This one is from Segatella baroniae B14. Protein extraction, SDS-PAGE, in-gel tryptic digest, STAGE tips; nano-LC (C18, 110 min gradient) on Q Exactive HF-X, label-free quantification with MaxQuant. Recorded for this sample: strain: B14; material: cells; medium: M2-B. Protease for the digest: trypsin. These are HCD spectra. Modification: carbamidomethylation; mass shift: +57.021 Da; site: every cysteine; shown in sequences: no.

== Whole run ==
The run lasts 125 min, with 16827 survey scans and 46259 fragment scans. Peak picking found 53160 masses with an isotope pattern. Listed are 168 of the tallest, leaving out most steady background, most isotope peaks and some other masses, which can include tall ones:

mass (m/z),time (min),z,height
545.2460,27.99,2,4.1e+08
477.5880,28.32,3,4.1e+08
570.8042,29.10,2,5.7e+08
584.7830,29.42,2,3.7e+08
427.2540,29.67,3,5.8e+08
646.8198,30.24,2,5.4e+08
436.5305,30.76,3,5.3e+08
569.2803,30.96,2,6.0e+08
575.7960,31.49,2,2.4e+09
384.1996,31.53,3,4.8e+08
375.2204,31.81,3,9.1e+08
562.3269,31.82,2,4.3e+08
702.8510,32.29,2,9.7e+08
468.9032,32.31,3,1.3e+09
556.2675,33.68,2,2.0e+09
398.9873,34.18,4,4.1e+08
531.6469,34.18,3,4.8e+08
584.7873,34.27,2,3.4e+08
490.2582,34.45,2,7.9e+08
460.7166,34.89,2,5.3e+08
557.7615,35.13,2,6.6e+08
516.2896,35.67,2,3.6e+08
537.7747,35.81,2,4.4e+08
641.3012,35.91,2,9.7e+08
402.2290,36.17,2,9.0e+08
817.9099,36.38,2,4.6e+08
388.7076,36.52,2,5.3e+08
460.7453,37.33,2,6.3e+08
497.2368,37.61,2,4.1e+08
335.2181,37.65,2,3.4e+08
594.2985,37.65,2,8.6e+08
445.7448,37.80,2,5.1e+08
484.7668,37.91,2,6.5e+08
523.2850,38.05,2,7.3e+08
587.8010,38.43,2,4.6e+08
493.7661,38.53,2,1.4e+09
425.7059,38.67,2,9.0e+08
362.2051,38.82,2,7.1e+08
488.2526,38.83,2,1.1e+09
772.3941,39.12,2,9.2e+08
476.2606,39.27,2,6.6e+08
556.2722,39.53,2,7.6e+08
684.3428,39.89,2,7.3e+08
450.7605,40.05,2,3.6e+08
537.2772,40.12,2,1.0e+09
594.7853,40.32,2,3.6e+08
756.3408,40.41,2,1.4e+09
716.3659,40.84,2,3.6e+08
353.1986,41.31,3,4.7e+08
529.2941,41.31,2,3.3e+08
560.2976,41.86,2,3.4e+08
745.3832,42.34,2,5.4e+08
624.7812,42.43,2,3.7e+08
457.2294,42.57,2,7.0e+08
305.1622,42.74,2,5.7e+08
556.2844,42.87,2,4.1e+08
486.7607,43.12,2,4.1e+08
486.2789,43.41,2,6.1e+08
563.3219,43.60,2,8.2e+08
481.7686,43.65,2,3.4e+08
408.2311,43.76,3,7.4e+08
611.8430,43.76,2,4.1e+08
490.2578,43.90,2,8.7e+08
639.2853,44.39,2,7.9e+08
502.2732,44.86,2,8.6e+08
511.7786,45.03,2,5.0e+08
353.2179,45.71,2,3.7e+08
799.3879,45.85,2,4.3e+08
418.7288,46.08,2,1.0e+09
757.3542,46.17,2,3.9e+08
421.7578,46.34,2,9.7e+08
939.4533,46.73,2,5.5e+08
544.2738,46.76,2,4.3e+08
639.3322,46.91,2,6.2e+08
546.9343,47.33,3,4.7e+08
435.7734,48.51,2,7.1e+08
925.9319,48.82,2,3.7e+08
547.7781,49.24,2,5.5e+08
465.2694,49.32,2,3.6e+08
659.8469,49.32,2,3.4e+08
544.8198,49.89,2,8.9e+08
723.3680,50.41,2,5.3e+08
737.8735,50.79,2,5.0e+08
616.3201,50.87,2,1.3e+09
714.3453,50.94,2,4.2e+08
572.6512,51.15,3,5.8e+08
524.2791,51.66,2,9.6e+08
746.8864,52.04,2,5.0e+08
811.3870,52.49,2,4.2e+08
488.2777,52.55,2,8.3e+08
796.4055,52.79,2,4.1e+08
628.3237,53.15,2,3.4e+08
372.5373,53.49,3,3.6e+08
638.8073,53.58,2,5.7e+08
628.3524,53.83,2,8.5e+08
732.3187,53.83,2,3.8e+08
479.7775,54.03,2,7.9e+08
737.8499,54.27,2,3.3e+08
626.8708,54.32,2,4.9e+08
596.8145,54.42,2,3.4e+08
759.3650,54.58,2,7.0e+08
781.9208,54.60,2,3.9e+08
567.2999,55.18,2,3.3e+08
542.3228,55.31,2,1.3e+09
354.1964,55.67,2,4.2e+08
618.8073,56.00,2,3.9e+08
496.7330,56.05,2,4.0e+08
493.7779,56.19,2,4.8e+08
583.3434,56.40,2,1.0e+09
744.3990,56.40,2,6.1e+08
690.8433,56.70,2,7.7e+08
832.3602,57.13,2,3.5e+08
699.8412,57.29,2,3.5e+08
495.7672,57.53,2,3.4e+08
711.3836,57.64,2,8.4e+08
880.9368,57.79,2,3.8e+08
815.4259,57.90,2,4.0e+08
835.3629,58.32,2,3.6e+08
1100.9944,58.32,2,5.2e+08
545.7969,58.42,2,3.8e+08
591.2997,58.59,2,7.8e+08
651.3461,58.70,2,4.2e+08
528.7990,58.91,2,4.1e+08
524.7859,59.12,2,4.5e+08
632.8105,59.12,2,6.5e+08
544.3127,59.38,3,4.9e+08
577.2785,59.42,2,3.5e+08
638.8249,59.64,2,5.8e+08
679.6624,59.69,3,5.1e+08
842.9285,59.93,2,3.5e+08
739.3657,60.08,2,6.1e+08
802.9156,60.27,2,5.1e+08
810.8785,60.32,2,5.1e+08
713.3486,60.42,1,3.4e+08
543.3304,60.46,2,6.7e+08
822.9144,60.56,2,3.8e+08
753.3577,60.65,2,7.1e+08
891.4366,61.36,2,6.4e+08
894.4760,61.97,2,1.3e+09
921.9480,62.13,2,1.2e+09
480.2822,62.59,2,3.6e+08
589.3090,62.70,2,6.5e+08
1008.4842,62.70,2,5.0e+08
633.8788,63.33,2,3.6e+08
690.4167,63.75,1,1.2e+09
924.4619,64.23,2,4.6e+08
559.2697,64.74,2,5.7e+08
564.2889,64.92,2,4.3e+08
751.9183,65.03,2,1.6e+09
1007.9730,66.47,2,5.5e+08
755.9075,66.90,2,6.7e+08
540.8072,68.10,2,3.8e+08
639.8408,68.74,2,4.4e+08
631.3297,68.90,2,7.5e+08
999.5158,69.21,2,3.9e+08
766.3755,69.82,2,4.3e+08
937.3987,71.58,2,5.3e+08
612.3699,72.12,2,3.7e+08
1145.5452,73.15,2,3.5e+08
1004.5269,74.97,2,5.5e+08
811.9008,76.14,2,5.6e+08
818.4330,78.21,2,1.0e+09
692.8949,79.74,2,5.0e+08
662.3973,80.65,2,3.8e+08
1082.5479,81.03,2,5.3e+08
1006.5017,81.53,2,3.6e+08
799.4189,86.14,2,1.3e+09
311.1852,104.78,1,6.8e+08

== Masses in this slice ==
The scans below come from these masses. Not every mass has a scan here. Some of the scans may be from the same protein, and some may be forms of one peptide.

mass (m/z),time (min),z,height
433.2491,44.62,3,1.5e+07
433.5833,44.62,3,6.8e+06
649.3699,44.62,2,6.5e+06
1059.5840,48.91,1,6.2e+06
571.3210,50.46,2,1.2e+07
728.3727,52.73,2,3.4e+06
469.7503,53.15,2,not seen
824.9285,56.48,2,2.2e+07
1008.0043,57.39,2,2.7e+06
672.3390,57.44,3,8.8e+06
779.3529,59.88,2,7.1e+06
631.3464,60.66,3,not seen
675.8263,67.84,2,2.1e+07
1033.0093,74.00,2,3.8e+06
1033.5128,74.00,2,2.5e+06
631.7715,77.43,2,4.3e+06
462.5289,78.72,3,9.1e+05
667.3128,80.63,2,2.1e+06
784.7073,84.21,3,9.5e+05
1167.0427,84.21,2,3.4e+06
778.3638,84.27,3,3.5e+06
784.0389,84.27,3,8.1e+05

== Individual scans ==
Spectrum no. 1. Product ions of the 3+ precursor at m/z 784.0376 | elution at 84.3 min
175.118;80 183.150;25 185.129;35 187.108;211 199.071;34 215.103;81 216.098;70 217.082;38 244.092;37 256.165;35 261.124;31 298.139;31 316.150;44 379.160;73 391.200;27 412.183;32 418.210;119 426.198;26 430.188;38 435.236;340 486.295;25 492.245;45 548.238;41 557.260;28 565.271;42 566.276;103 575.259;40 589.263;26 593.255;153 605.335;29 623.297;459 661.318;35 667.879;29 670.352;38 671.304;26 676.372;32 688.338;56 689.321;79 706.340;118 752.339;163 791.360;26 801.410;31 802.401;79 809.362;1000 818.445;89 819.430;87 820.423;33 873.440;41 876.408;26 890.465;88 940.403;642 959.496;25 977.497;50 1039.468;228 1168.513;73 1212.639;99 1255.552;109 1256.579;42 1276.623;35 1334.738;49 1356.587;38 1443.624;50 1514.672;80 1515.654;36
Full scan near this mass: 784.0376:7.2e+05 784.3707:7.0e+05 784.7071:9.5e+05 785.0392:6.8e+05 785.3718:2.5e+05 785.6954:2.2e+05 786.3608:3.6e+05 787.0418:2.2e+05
Fragment annotation:
mz,ion
175.118,y1
435.236,y3
566.276,y4
623.297,y5
752.339,y6
809.362,y7
215.103,b2
316.150,b3
430.188,b4
593.255,b5
706.340,b6
819.430,b7
890.465,b8
977.497,b9
418.210,y3-NH3
791.360,y7-H2O
298.139,b3-H2O
412.183,b4-H2O
688.338,b6-H2O
689.321,b6-NH3
801.410,b7-H2O
802.401,b7-NH3
873.440,b8-NH3
187.108,a2
185.129,internal-IA
199.071,internal-SE-H2O
216.098,internal-TN
217.082,internal-SE
244.092,internal-GEG
261.124,internal-PY
379.160,internal-TNY
391.200,internal-NYL
492.245,internal-TNYL
Sequence: DVTNYLIASTSEVM(+15.99)GEGMPYR isolated at M+1, 0.90

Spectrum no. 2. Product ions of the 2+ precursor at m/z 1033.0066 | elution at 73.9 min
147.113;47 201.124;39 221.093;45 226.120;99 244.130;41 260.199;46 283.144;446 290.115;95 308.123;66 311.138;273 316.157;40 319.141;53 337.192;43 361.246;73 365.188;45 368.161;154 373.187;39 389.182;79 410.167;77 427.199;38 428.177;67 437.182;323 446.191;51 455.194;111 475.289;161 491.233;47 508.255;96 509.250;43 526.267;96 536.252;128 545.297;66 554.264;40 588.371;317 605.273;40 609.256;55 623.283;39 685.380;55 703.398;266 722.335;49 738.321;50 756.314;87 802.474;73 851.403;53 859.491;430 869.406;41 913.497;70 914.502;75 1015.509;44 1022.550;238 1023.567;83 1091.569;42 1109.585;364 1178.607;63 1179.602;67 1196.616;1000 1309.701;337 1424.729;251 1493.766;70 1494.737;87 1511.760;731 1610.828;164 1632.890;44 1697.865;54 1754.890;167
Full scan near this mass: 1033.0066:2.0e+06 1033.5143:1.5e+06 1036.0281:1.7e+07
Fragment annotation:
mz,ion
147.113,y1
260.199,y2
361.246,y3
475.289,y4
588.371,y5
703.398,y6
802.474,y7
859.491,y8
1022.550,y9
1109.585,y10
1196.616,y11
1309.701,y12
1424.729,y13
1511.760,y14
1610.828,y15
1697.865,y16
1754.890,y17
311.138,b2
368.161,b3
455.194,b4
554.264,b5
756.314,b7
869.406,b8
685.380,y6-H2O
1091.569,y10-H2O
1178.607,y11-H2O
1179.602,y11-NH3
1493.766,y14-H2O
1494.737,y14-NH3
437.182,b4-H2O
536.252,b5-H2O
623.283,b6-H2O
851.403,b8-H2O
283.144,a2
427.199,a4
526.267,a5
201.124,internal-IS
221.093,internal-YG
226.120,internal-GSV-H2O
244.130,internal-GSV
290.115,internal-YGS-H2O
308.123,internal-YGS
Sequence: FYGSVSDISSYGVDLNTLK, 0.99

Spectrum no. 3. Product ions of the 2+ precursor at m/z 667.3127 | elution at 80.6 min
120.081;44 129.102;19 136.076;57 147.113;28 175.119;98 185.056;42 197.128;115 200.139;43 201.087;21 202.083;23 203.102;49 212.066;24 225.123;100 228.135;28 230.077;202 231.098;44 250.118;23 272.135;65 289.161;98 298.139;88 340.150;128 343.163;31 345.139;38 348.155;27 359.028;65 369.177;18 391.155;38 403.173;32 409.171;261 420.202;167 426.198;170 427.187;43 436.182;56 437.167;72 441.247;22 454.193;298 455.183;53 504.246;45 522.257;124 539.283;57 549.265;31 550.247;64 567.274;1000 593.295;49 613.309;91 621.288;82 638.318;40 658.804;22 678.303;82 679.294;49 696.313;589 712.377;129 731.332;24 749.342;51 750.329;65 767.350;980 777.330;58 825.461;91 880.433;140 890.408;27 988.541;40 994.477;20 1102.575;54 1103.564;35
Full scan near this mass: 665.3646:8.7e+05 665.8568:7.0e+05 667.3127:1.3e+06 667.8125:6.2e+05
Fragment annotation:
mz,ion
175.119,y1
289.161,y2
420.202,y3
696.313,y5
880.433,y7
994.477,y8
225.123,b2
340.150,b3
454.193,b4
567.274,b5
638.318,b6
767.350,b7
272.135,y2-NH3
403.173,y3-NH3
678.303,y5-H2O
436.182,b4-H2O
437.167,b4-NH3
549.265,b5-H2O
550.247,b5-NH3
621.288,b6-NH3
749.342,b7-H2O
750.329,b7-NH3
197.128,a2
426.198,a4
539.283,a5
658.804,parent-NH3(2+)
200.139,internal-NL-CO
201.087,internal-AE
202.083,internal-DN-CO
228.135,internal-NL
230.077,internal-DN
343.163,internal-LDN
348.155,internal-AEF
120.081,Imm-F
Sequence: (-17.03)-QLDNLAEFMNR, 0.99

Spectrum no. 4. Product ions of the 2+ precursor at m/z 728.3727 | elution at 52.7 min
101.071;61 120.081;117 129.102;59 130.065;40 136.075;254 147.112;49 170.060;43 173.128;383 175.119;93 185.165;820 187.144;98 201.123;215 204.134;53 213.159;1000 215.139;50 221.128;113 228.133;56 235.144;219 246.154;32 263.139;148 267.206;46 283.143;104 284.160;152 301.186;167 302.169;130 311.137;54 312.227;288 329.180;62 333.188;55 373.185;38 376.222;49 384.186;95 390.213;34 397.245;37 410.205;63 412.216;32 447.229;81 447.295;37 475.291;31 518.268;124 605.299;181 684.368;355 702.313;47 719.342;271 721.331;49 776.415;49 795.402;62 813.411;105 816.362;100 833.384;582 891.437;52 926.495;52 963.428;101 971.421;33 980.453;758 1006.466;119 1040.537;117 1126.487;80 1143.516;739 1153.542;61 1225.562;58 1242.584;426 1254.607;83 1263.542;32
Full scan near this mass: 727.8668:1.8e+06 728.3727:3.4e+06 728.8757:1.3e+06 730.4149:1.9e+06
Fragment annotation:
mz,ion
175.119,y1
246.154,y2
333.188,y3
447.229,y4
518.268,y5
605.299,y6
719.342,y7
833.384,y8
980.453,y9
1143.516,y10
1242.584,y11
213.159,b2
312.227,b3
475.291,b4
702.313,y7-NH3
816.362,y8-NH3
963.428,y9-NH3
1126.487,y10-NH3
1225.562,y11-NH3
185.165,a2
447.295,a4
235.144,internal-VY-CO
263.139,internal-VY
283.143,internal-YF-CO
311.137,internal-YF
376.222,internal-IVY
410.205,internal-VYF
120.081,Imm-F
136.075,Imm-Y
Sequence: VIVYFNNSANSAR isolated at M+1, 0.99

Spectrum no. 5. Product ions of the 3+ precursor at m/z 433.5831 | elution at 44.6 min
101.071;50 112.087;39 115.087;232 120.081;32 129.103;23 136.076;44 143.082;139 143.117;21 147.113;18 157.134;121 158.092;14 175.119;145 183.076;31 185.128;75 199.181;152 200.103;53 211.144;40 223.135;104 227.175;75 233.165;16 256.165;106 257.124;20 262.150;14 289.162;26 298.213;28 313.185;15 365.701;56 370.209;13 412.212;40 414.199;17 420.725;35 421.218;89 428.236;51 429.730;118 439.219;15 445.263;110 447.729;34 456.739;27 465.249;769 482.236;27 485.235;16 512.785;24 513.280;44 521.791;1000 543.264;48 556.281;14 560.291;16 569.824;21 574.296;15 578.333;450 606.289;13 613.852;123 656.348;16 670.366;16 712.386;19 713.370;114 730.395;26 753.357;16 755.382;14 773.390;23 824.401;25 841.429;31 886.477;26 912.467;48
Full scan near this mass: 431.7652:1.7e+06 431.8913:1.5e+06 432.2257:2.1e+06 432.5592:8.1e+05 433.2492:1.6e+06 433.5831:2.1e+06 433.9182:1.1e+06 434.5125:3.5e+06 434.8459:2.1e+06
Fragment annotation:
mz,ion
175.119,y1
445.263,y3
223.135,y3(2+)
560.291,y4
730.395,y6
365.701,y6(2+)
429.730,y7(2+)
465.249,y8(2+)
521.791,y9(2+)
578.333,y10(2+)
613.852,y11(2+)
143.082,b2
256.165,b3
158.092,y1-NH3
428.236,y3-NH3
543.264,y4-NH3
656.348,y5-NH3
712.386,y6-H2O
713.370,y6-NH3
841.429,y7-NH3
420.725,y7-H2O(2+)
421.218,y7-NH3(2+)
912.467,y8-NH3
456.739,y8-NH3(2+)
512.785,y9-H2O(2+)
513.280,y9-NH3(2+)
569.824,y10-NH3(2+)
115.087,a2
157.134,internal-AI-CO
185.128,internal-AI
199.181,internal-IL-CO
200.103,internal-AQ
227.175,internal-IL
257.124,internal-AQG
298.213,internal-AIL
313.185,internal-LAQ
370.209,internal-LAQG
414.199,internal-QGLD
101.071,Imm-Q
112.087,Imm-R-NH3
Sequence: AAILAQGLDNRR isolated at M+1, 0.99

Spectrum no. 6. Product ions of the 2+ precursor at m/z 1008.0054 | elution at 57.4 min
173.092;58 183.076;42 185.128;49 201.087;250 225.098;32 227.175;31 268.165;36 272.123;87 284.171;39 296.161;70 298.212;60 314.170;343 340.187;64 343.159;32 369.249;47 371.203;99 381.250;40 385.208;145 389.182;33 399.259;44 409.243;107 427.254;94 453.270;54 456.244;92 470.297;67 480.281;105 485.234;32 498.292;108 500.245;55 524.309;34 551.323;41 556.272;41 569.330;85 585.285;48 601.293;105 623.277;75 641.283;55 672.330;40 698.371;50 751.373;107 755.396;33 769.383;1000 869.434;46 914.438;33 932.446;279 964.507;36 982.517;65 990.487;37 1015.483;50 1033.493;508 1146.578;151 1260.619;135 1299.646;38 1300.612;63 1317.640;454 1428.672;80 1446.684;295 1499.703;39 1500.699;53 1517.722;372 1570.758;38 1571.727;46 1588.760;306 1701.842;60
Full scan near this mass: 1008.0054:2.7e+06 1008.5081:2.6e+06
Fragment annotation:
mz,ion
284.171,y2
371.203,y3
500.245,y4
601.293,y5
672.330,y6
769.383,y7
932.446,y8
1033.493,y9
1146.578,y10
1260.619,y11
1317.640,y12
1446.684,y13
1517.722,y14
1588.760,y15
1701.842,y16
201.087,b2
314.170,b3
427.254,b4
498.292,b5
569.330,b6
698.371,b7
755.396,b8
869.434,b9
982.517,b10
751.373,y7-H2O
914.438,y8-H2O
1015.483,y9-H2O
1300.612,y12-NH3
1428.672,y13-H2O
1499.703,y14-H2O
1500.699,y14-NH3
1570.758,y15-H2O
1571.727,y15-NH3
183.076,b2-H2O
296.161,b3-H2O
409.243,b4-H2O
480.281,b5-H2O
551.323,b6-H2O
964.507,b10-H2O
173.092,a2
399.259,a4
470.297,a5
185.128,internal-AL
225.098,internal-SH
227.175,internal-LL
272.123,internal-AAE
298.212,internal-ALL
369.249,internal-ALLA
385.208,internal-LAAE
623.277,internal-PATESH
Sequence: EALLAAEGNITYPATESHK, 0.99

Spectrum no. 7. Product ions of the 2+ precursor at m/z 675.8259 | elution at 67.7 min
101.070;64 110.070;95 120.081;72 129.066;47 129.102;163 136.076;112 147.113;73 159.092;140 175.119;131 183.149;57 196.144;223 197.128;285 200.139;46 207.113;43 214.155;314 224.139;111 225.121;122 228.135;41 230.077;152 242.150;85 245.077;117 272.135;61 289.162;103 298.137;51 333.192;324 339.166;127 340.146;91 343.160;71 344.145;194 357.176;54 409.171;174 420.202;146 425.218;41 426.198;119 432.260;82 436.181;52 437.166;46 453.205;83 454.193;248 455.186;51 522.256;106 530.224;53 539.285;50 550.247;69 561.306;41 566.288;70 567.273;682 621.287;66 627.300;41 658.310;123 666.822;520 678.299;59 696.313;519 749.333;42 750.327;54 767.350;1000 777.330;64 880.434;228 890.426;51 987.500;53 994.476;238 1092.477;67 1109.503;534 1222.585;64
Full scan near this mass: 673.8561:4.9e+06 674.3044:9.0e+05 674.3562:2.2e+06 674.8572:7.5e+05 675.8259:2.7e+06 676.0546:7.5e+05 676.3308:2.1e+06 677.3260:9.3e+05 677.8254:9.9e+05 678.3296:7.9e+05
Compared with scan 3, the neutral mass is about 17.03 Da heavier. Recurring here: that scan's y1, y2, y3, y5, y7 and y8. Shifted by that mass: that scan's b2 to 242.150, b3 to 357.176.
Fragment annotation:
mz,ion
175.119,y1
289.162,y2
420.202,y3
567.273,y4
696.313,y5
767.350,y6
880.434,y7
994.476,y8
1109.503,y9
1222.585,y10
242.150,b2
357.176,b3
272.135,y2-NH3
550.247,y4-NH3
678.299,y5-H2O
749.333,y6-H2O
750.327,y6-NH3
1092.477,y9-NH3
224.139,b2-H2O
225.121,b2-NH3
339.166,b3-H2O
340.146,b3-NH3
453.205,b4-H2O
454.193,b4-NH3
566.288,b5-H2O
101.070,a1
214.155,a2
666.822,parent-H2O(2+)
200.139,internal-NL-CO
228.135,internal-NL
230.077,internal-DN
343.160,internal-LDN
120.081,Imm-F
Sequence: QLDNLAEFMNR, 0.99

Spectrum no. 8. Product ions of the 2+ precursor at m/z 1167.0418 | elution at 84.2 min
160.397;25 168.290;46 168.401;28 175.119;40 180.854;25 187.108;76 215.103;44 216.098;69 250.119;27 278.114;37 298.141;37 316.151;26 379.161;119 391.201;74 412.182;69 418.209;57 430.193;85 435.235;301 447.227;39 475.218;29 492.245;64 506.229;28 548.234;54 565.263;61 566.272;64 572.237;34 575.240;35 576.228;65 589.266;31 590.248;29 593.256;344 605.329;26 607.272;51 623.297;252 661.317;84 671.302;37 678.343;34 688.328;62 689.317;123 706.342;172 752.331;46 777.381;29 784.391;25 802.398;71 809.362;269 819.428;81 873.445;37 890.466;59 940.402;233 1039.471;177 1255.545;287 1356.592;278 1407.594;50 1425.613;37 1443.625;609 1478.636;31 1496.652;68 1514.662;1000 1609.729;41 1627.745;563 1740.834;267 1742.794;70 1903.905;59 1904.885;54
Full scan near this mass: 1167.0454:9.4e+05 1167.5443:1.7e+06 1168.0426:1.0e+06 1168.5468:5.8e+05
Fragment annotation:
mz,ion
175.119,y1
435.235,y3
566.272,y4
623.297,y5
809.362,y7
940.402,y8
1039.471,y9
1255.545,y11
1356.592,y12
1443.625,y13
1514.662,y14
1627.745,y15
1740.834,y16
1903.905,y17
215.103,b2
316.151,b3
430.193,b4
593.256,b5
706.342,b6
819.428,b7
890.466,b8
418.209,y3-NH3
1425.613,y13-H2O
1496.652,y14-H2O
1609.729,y15-H2O
298.141,b3-H2O
412.182,b4-H2O
576.228,b5-NH3
688.328,b6-H2O
689.317,b6-NH3
802.398,b7-NH3
187.108,a2
565.263,a5
678.343,a6
216.098,internal-TN
250.119,internal-NY-CO
278.114,internal-NY
379.161,internal-TNY
492.245,internal-TNYL
Sequence: DVTNYLIASTSEVMGEGMPYR, 0.99

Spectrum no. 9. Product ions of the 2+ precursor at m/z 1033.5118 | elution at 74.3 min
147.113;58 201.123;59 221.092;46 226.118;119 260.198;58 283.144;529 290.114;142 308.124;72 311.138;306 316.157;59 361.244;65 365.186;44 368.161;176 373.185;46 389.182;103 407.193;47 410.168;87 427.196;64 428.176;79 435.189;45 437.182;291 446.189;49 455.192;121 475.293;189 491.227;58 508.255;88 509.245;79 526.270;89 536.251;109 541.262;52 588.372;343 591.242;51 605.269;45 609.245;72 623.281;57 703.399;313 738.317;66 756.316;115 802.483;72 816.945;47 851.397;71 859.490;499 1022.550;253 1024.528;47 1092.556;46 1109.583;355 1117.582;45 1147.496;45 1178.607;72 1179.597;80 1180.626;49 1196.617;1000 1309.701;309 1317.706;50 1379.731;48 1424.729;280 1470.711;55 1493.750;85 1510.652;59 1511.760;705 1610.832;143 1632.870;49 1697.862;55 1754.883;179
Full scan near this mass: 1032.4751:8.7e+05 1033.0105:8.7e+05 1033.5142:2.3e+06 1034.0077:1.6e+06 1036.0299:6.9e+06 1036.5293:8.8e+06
Fragment annotation:
mz,ion
147.113,y1
260.198,y2
361.244,y3
475.293,y4
588.372,y5
703.399,y6
859.490,y8
1022.550,y9
1109.583,y10
1196.617,y11
1309.701,y12
1424.729,y13
1511.760,y14
1610.832,y15
1697.862,y16
1754.883,y17
311.138,b2
368.161,b3
455.192,b4
756.316,b7
1092.556,y10-NH3
1178.607,y11-H2O
1179.597,y11-NH3
1493.750,y14-H2O
437.182,b4-H2O
536.251,b5-H2O
623.281,b6-H2O
738.317,b7-H2O
851.397,b8-H2O
283.144,a2
427.196,a4
201.123,internal-IS
221.092,internal-YG
290.114,internal-YGS-H2O
308.124,internal-YGS
407.193,internal-YGSV
435.189,internal-YGVD
Sequence: FYGSVSDISSYGVDLNTLK isolated at M+1, 0.99

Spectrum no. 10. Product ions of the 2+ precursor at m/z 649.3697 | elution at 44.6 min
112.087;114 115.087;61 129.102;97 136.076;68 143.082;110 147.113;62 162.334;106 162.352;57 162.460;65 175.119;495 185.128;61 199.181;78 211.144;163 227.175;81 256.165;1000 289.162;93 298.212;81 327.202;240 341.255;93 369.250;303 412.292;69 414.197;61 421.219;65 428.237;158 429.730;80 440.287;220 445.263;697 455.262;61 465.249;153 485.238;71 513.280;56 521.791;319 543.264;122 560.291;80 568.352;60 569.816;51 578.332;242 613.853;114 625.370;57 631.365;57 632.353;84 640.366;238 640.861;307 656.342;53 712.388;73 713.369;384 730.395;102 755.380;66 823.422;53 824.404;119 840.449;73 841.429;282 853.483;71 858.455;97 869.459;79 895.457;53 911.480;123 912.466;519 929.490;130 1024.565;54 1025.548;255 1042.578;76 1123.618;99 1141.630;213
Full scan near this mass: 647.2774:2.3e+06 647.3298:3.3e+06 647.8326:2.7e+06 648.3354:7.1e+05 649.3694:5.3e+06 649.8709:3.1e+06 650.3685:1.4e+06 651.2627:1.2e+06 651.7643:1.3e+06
Fragment annotation:
mz,ion
175.119,y1
445.263,y3
560.291,y4
730.395,y6
858.455,y7
429.730,y7(2+)
929.490,y8
465.249,y8(2+)
1042.578,y9
521.791,y9(2+)
578.332,y10(2+)
613.853,y11(2+)
143.082,b2
256.165,b3
369.250,b4
440.287,b5
625.370,b7
853.483,b9
1123.618,b11
428.237,y3-NH3
543.264,y4-NH3
656.342,y5-NH3
712.388,y6-H2O
713.369,y6-NH3
840.449,y7-H2O
841.429,y7-NH3
421.219,y7-NH3(2+)
911.480,y8-H2O
912.466,y8-NH3
1024.565,y9-H2O
1025.548,y9-NH3
513.280,y9-NH3(2+)
569.816,y10-NH3(2+)
115.087,a2
341.255,a4
412.292,a5
640.366,parent-H2O(2+)
640.861,parent-NH3(2+)
185.128,internal-AI
199.181,internal-IL-CO
227.175,internal-IL
298.212,internal-AIL
414.197,internal-QGLD
112.087,Imm-R-NH3
Sequence: AAILAQGLDNRR, 0.99

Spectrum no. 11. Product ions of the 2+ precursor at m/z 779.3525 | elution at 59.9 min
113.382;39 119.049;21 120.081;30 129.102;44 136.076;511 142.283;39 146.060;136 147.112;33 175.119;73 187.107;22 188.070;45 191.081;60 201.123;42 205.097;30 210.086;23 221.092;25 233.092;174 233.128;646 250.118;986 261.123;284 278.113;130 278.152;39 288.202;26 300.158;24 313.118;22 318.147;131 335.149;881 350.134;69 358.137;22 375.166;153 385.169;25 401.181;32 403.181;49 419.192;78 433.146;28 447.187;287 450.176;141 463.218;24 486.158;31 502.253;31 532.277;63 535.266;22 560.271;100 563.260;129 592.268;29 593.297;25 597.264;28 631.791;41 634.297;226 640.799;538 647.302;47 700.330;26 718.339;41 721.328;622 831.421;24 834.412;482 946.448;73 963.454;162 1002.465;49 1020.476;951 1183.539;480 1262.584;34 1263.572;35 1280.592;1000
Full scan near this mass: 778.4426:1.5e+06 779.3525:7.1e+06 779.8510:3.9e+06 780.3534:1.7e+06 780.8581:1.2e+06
Fragment annotation:
mz,ion
175.119,y1
335.149,y2
450.176,y3
563.260,y4
634.297,y5
721.328,y6
834.412,y7
963.454,y8
1020.476,y9
1183.539,y10
592.268,y10(2+)
1280.592,y11
640.799,y11(2+)
278.113,b2
375.166,b3
433.146,y3-NH3
1002.465,y9-H2O
1262.584,y11-H2O
1263.572,y11-NH3
631.791,y11-H2O(2+)
358.137,b3-NH3
250.118,a2
201.123,internal-LS
221.092,internal-YG
233.128,internal-YP-CO
261.123,internal-YP
318.147,internal-PYG
350.134,internal-YGE
447.187,internal-PYGE
463.218,internal-YGEL
560.271,internal-PYGEL
647.302,internal-PYGELS
136.076,Imm-Y
Sequence: NYPYGELSAIDCR, 0.99

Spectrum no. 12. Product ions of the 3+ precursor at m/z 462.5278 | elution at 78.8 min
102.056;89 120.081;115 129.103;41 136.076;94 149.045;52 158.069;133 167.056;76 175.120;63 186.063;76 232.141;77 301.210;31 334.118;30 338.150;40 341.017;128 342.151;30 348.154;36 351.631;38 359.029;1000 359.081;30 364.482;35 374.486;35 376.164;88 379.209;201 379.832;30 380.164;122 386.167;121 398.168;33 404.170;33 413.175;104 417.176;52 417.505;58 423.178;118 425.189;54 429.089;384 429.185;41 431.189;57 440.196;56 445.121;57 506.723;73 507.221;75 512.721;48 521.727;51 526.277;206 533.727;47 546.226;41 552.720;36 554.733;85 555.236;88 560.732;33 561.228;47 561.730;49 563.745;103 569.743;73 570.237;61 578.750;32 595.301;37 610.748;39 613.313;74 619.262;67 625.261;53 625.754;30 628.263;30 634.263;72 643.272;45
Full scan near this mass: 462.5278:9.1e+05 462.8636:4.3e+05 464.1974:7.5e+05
Fragment annotation: none made
Sequence: unknown

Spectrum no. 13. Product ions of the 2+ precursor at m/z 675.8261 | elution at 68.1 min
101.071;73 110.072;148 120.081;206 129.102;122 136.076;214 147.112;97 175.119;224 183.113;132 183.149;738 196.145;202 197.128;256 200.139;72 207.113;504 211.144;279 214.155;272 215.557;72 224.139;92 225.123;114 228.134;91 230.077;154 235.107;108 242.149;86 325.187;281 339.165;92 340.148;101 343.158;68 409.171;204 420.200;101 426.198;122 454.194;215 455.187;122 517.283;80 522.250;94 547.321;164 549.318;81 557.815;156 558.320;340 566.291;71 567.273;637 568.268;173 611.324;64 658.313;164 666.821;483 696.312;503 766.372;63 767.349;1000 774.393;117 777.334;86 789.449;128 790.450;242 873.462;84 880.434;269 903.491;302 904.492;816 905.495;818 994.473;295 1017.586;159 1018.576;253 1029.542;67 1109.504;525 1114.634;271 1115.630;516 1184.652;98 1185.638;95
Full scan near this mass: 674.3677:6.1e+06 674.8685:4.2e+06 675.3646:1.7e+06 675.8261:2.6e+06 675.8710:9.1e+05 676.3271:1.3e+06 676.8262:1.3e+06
The same precursor as scan 7 and at about the same time. Shared peaks include that scan's y1, y3, y4, y5, y6, y7, y8 and y9.
Fragment annotation:
mz,ion
175.119,y1
420.200,y3
567.273,y4
696.312,y5
767.349,y6
880.434,y7
994.473,y8
1109.504,y9
242.149,b2
224.139,b2-H2O
225.123,b2-NH3
339.165,b3-H2O
340.148,b3-NH3
454.194,b4-NH3
566.291,b5-H2O
766.372,b7-H2O
101.071,a1
214.155,a2
666.821,parent-H2O(2+)
343.158,internal-LDN
120.081,Imm-F
Sequence: QLDNLAEFMNR, 0.99

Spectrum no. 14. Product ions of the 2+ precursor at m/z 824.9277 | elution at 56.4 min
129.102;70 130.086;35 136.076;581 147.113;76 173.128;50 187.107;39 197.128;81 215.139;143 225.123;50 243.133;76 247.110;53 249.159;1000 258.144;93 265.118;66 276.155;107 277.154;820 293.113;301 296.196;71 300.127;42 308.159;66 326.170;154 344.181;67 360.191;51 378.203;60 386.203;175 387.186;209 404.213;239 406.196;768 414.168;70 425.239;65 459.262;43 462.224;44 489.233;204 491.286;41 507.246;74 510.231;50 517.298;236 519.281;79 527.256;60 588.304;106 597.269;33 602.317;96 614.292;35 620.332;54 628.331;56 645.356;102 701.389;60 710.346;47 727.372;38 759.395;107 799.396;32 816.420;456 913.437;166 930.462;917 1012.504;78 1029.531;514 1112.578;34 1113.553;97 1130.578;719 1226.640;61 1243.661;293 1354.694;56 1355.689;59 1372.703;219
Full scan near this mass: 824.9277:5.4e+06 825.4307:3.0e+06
Fragment annotation:
mz,ion
147.113,y1
276.155,y2
404.213,y3
517.298,y4
645.356,y5
759.395,y6
816.420,y7
930.462,y8
1029.531,y9
1130.578,y10
1243.661,y11
1372.703,y12
277.154,b2
406.196,b3
519.281,b4
620.332,b5
129.102,y1-H2O
130.086,y1-NH3
258.144,y2-H2O
386.203,y3-H2O
387.186,y3-NH3
628.331,y5-NH3
799.396,y7-NH3
913.437,y8-NH3
1012.504,y9-NH3
1113.553,y10-NH3
1226.640,y11-NH3
1354.694,y12-H2O
602.317,b5-H2O
701.389,b6-H2O
1355.689,b12-H2O
249.159,a2
378.203,a3
491.286,a4
197.128,internal-LT-H2O
215.139,internal-LT
225.123,internal-EL-H2O
243.133,internal-EL
265.118,internal-YE-CO
293.113,internal-YE
326.170,internal-ELT-H2O
344.181,internal-ELT
507.246,internal-YELT
136.076,Imm-Y
Sequence: LYELTVNGNQIQEK, 0.99

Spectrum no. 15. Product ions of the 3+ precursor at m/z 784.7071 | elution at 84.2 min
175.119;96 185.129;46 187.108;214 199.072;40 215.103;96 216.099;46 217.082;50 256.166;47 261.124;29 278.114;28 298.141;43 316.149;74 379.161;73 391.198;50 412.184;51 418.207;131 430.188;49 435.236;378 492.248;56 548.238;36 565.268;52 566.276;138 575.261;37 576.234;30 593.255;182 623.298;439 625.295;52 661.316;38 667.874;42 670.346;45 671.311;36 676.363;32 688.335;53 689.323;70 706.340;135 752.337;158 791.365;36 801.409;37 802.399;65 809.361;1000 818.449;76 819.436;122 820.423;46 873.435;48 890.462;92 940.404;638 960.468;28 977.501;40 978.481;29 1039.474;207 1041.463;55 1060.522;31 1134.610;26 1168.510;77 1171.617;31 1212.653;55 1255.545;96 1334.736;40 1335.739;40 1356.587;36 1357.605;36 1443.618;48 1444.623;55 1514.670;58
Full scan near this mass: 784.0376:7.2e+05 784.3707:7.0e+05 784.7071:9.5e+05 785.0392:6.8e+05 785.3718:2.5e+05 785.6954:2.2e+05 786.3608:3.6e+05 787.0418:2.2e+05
Fragment annotation:
mz,ion
175.119,y1
435.236,y3
566.276,y4
623.298,y5
752.337,y6
809.361,y7
215.103,b2
316.149,b3
593.255,b5
706.340,b6
890.462,b8
977.501,b9
418.207,y3-NH3
298.141,b3-H2O
412.184,b4-H2O
576.234,b5-NH3
688.335,b6-H2O
801.409,b7-H2O
802.399,b7-NH3
873.435,b8-NH3
960.468,b9-NH3
1060.522,b10-H2O
187.108,a2
185.129,internal-IA
199.072,internal-SE-H2O
216.099,internal-TN
217.082,internal-SE
261.124,internal-PY
278.114,internal-NY
379.161,internal-TNY
391.198,internal-NYL
492.248,internal-TNYL
Sequence: DVTNYLIASTSEVM(+15.99)GEGMPYR isolated at M+3, 0.90

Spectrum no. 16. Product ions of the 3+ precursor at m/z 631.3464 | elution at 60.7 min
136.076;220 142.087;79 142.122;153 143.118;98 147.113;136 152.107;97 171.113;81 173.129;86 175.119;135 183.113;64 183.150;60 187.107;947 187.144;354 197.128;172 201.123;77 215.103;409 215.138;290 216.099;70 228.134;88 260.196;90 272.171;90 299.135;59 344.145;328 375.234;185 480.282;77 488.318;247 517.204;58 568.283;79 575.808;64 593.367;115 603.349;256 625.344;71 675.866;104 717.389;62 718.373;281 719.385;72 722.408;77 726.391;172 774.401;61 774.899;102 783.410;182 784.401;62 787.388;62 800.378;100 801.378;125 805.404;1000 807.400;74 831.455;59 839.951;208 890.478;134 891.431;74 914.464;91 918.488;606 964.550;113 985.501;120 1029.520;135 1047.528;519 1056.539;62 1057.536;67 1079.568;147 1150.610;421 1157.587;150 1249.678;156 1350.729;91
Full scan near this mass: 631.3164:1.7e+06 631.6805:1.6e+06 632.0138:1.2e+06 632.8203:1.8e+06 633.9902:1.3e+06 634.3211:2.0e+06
Fragment annotation: none made
Sequence: unidentified
Several fragments fit a peptide of similar m/z: LTLNTTVADNKELGYIK (3+), giving y1 147.113, b2 215.138, y2 260.196, y4 480.282, y5 593.367, y6 722.408, y8 964.550, y9 1079.568, y10 1150.610, y11 1249.678, y12 1350.729

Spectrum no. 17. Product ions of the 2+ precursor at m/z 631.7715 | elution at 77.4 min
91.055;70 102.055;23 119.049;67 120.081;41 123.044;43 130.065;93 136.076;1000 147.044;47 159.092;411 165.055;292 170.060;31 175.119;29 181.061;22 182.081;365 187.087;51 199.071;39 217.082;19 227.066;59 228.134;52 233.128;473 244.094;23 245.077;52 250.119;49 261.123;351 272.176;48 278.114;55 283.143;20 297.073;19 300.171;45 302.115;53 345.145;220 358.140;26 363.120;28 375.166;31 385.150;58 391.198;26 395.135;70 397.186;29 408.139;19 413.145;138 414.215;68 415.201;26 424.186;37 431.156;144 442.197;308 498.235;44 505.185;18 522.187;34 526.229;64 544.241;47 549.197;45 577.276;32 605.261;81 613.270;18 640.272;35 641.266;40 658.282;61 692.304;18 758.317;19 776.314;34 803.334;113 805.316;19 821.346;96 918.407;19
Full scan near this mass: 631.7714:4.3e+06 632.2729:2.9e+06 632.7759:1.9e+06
Fragment annotation:
mz,ion
182.081,y1
345.145,y2
442.197,y3
605.261,y4
245.077,b2
431.156,b3
544.241,b4
658.282,b5
821.346,b6
918.407,b7
424.186,y3-H2O
227.066,b2-H2O
413.145,b3-H2O
526.229,b4-H2O
640.272,b5-H2O
803.334,b6-H2O
102.055,a1
217.082,a2
228.134,internal-LN
233.128,internal-YP-CO
250.119,internal-NY-CO
261.123,internal-YP
272.176,internal-WL-CO
278.114,internal-NY
300.171,internal-WL
302.115,internal-DW
375.166,internal-NYP
391.198,internal-LNY
414.215,internal-WLN
415.201,internal-DWL
577.276,internal-WLNY
136.076,Imm-Y
159.092,Imm-W
Sequence: EDWLNYPYY, 0.99

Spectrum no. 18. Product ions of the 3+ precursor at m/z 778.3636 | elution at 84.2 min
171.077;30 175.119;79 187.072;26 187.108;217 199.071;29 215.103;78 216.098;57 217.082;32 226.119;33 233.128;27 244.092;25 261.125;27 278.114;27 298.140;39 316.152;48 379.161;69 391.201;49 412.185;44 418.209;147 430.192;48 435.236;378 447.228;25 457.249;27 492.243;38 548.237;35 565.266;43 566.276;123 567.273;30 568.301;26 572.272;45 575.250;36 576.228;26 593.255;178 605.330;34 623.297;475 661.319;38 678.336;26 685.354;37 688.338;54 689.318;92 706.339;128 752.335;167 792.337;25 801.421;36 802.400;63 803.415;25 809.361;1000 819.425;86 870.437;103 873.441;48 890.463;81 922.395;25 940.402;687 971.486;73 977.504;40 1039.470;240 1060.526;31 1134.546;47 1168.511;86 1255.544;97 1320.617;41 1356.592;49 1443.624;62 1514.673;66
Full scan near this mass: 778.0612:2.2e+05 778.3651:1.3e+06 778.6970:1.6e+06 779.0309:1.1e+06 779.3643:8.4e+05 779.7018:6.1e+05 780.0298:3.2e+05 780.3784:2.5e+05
The same neutral mass as scan 8, at another charge and at about the same time. Recurring here: that scan's y5, y7, y8, y9, y11, y12, y13 and y14.
Fragment annotation:
mz,ion
175.119,y1
435.236,y3
566.276,y4
623.297,y5
752.335,y6
809.361,y7
940.402,y8
1039.470,y9
1168.511,y10
1255.544,y11
1356.592,y12
1443.624,y13
1514.673,y14
215.103,b2
316.152,b3
430.192,b4
593.255,b5
706.339,b6
819.425,b7
890.463,b8
418.209,y3-NH3
792.337,y7-NH3
922.395,y8-H2O
298.140,b3-H2O
412.185,b4-H2O
575.250,b5-H2O
576.228,b5-NH3
689.318,b6-NH3
801.421,b7-H2O
802.400,b7-NH3
873.441,b8-NH3
1060.526,b10-H2O
187.108,a2
565.266,a5
187.072,internal-GE
199.071,internal-SE-H2O
216.098,internal-TN
217.082,internal-SE
233.128,internal-PY-CO
244.092,internal-GEG
261.125,internal-PY
278.114,internal-NY
379.161,internal-TNY
492.243,internal-TNYL
Sequence: DVTNYLIASTSEVMGEGMPYR, 0.99

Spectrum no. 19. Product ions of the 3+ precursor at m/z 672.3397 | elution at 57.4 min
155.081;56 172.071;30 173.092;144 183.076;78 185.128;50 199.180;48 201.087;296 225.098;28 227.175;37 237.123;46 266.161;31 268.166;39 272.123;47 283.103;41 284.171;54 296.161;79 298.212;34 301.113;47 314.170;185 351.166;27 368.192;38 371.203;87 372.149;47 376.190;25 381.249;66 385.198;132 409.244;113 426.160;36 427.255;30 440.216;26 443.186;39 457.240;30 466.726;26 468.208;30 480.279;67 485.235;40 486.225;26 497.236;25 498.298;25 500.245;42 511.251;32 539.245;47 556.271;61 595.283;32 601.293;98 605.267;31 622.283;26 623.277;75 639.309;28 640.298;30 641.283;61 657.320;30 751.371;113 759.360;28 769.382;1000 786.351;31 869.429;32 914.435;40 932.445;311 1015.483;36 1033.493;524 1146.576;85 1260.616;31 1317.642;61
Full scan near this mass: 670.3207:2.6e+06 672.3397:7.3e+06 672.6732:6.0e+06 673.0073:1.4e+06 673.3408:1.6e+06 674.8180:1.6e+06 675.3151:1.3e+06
Same neutral mass as scan 6, in a different charge state and at about the same time. Recurring here: scan 6's y4, y5, y7, y8, y9, y10, y11 and y12.
Fragment annotation:
mz,ion
284.171,y2
371.203,y3
500.245,y4
601.293,y5
769.382,y7
385.198,y7(2+)
932.445,y8
466.726,y8(2+)
1033.493,y9
1146.576,y10
1260.616,y11
1317.642,y12
759.360,y14(2+)
201.087,b2
314.170,b3
427.255,b4
869.429,b9
266.161,y2-H2O
751.371,y7-H2O
376.190,y7-H2O(2+)
914.435,y8-H2O
1015.483,y9-H2O
183.076,b2-H2O
296.161,b3-H2O
409.244,b4-H2O
480.279,b5-H2O
173.092,a2
172.071,internal-GN
185.128,internal-AL
199.180,internal-LL-CO
225.098,internal-SH
227.175,internal-LL
272.123,internal-AAE
283.103,internal-EGN-H2O
298.212,internal-ALL
301.113,internal-EGN
372.149,internal-AEGN
623.277,internal-PATESH
Sequence: EALLAAEGNITYPATESHK, 0.99

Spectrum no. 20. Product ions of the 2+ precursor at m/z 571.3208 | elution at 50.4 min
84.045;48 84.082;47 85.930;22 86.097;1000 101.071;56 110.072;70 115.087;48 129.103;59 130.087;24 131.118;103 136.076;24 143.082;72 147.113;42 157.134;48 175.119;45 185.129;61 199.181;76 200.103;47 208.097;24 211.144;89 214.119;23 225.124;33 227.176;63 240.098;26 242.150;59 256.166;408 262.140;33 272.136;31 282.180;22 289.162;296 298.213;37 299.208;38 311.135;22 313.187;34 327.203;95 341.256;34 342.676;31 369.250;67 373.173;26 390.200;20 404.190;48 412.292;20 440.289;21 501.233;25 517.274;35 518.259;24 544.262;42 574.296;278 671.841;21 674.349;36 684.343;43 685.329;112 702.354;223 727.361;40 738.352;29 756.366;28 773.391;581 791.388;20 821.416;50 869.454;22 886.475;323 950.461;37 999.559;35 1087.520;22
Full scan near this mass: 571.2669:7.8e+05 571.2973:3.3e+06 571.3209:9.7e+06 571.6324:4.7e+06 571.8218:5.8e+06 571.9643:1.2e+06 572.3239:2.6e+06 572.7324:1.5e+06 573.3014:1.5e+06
Relative to scan 10, this peptide measures about 156.10 Da lighter. Shared peaks include scan 10's b2, b3, b4, b5 and y1. Moved by the same mass: that scan's y3 to 289.162 (y2 here), y4 to 404.190 (y3 here), y6 to 574.296 (y5 here), y7 to 702.354 (y6 here), y8 to 773.391 (y7 here).
Fragment annotation:
mz,ion
175.119,y1
289.162,y2
404.190,y3
517.274,y4
574.296,y5
702.354,y6
773.391,y7
886.475,y8
999.559,y9
143.082,b2
256.166,b3
369.250,b4
440.289,b5
272.136,y2-NH3
684.343,y6-H2O
685.329,y6-NH3
342.676,y6-H2O(2+)
756.366,y7-NH3
869.454,y8-NH3
115.087,a2
341.256,a4
412.292,a5
157.134,internal-AI-CO
185.129,internal-AI
199.181,internal-IL-CO
200.103,internal-AQ
227.176,internal-IL
298.213,internal-AIL
313.187,internal-LAQ
84.045,Imm-Q-NH3
86.097,Imm-L/I
101.071,Imm-Q
Sequence: AAILAQGLDNR, 0.99
Probably co-isolated: LQQALAHEFGVQQDK (3+), giving y1 147.113, b2 242.150, y2 262.140, y3 390.200, y4 518.259, y6 674.349, y7 821.416, y8 950.461, y9 1087.520

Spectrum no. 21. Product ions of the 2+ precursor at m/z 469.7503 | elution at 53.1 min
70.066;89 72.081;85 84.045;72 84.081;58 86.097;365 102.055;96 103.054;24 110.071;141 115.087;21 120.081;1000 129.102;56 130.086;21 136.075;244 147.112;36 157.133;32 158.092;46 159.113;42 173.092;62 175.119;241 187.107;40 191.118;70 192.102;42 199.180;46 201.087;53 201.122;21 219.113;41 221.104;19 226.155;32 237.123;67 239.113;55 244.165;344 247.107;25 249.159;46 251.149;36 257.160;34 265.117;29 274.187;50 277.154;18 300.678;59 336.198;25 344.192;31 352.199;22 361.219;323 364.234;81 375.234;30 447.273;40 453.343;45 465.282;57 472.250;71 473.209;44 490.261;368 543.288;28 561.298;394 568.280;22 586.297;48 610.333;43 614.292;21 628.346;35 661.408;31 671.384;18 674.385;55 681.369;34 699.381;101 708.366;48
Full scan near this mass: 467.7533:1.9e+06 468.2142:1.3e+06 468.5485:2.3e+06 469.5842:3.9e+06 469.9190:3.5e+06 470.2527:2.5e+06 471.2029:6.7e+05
Fragment annotation:
mz,ion
175.119,y1
375.234,y3
490.261,y4
561.298,y5
674.385,y6
265.117,b2
158.092,y1-NH3
472.250,y4-H2O
543.288,y5-H2O
247.107,b2-H2O
237.123,a2
86.097,Imm-L/I
136.075,Imm-Y
Sequence: YTLADSLR, 0.99
Probably co-isolated: IIHTYAFAESVR (3+), giving y2 274.187, y3 361.219, b3 364.234, b4 465.282, b5 628.346, b6 699.381, y6 708.366

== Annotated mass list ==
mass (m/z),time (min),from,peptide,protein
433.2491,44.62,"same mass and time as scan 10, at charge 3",AAILAQGLDNRR,Uncharacterized protein (D8DWF0)
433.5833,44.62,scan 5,AAILAQGLDNRR isolated at M+1,Uncharacterized protein (D8DWF0)
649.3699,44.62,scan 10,AAILAQGLDNRR,Uncharacterized protein (D8DWF0)
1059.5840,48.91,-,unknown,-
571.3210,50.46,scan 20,AAILAQGLDNR,Uncharacterized protein (D8DWF0)
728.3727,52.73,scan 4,VIVYFNNSANSAR isolated at M+1,Uncharacterized protein (D8DWF0)
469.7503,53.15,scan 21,YTLADSLR,Uncharacterized protein (D8DWF0)
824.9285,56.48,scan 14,LYELTVNGNQIQEK,Uncharacterized protein (D8DWF0)
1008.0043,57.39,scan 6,EALLAAEGNITYPATESHK,Uncharacterized protein (D8DWF0)
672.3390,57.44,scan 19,EALLAAEGNITYPATESHK,Uncharacterized protein (D8DWF0)
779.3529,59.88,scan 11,NYPYGELSAIDCR,Uncharacterized protein (D8DWF0)
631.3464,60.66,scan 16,unknown,-
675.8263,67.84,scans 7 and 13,QLDNLAEFMNR,Uncharacterized protein (D8DWF0)
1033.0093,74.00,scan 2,FYGSVSDISSYGVDLNTLK,Uncharacterized protein (D8DWF0)
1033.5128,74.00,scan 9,FYGSVSDISSYGVDLNTLK isolated at M+1,Uncharacterized protein (D8DWF0)
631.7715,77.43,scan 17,EDWLNYPYY,Uncharacterized protein (D8DWF0)
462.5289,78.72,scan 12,unknown,-
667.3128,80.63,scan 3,(-17.03)-QLDNLAEFMNR,Uncharacterized protein (D8DWF0)
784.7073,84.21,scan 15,DVTNYLIASTSEVM(+15.99)GEGMPYR isolated at M+3,Uncharacterized protein (D8DWF0)
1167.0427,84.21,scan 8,DVTNYLIASTSEVMGEGMPYR,Uncharacterized protein (D8DWF0)
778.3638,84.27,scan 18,DVTNYLIASTSEVMGEGMPYR,Uncharacterized protein (D8DWF0)
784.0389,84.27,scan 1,DVTNYLIASTSEVM(+15.99)GEGMPYR isolated at M+1,Uncharacterized protein (D8DWF0)

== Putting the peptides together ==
- Scans 1, 2, 3, 4, 5, 6, 7, 8, 9, 10, 11, 13, 14, 15, 17, 18, 19, 20 and 21: 11 peptides of Uncharacterized protein (PBR_1982, D8DWF0, Segatella baroniae). These scans cover residues 66-104, 151-159, 191-228, 250-270, 299-322 and 327-334 of its 440 residues.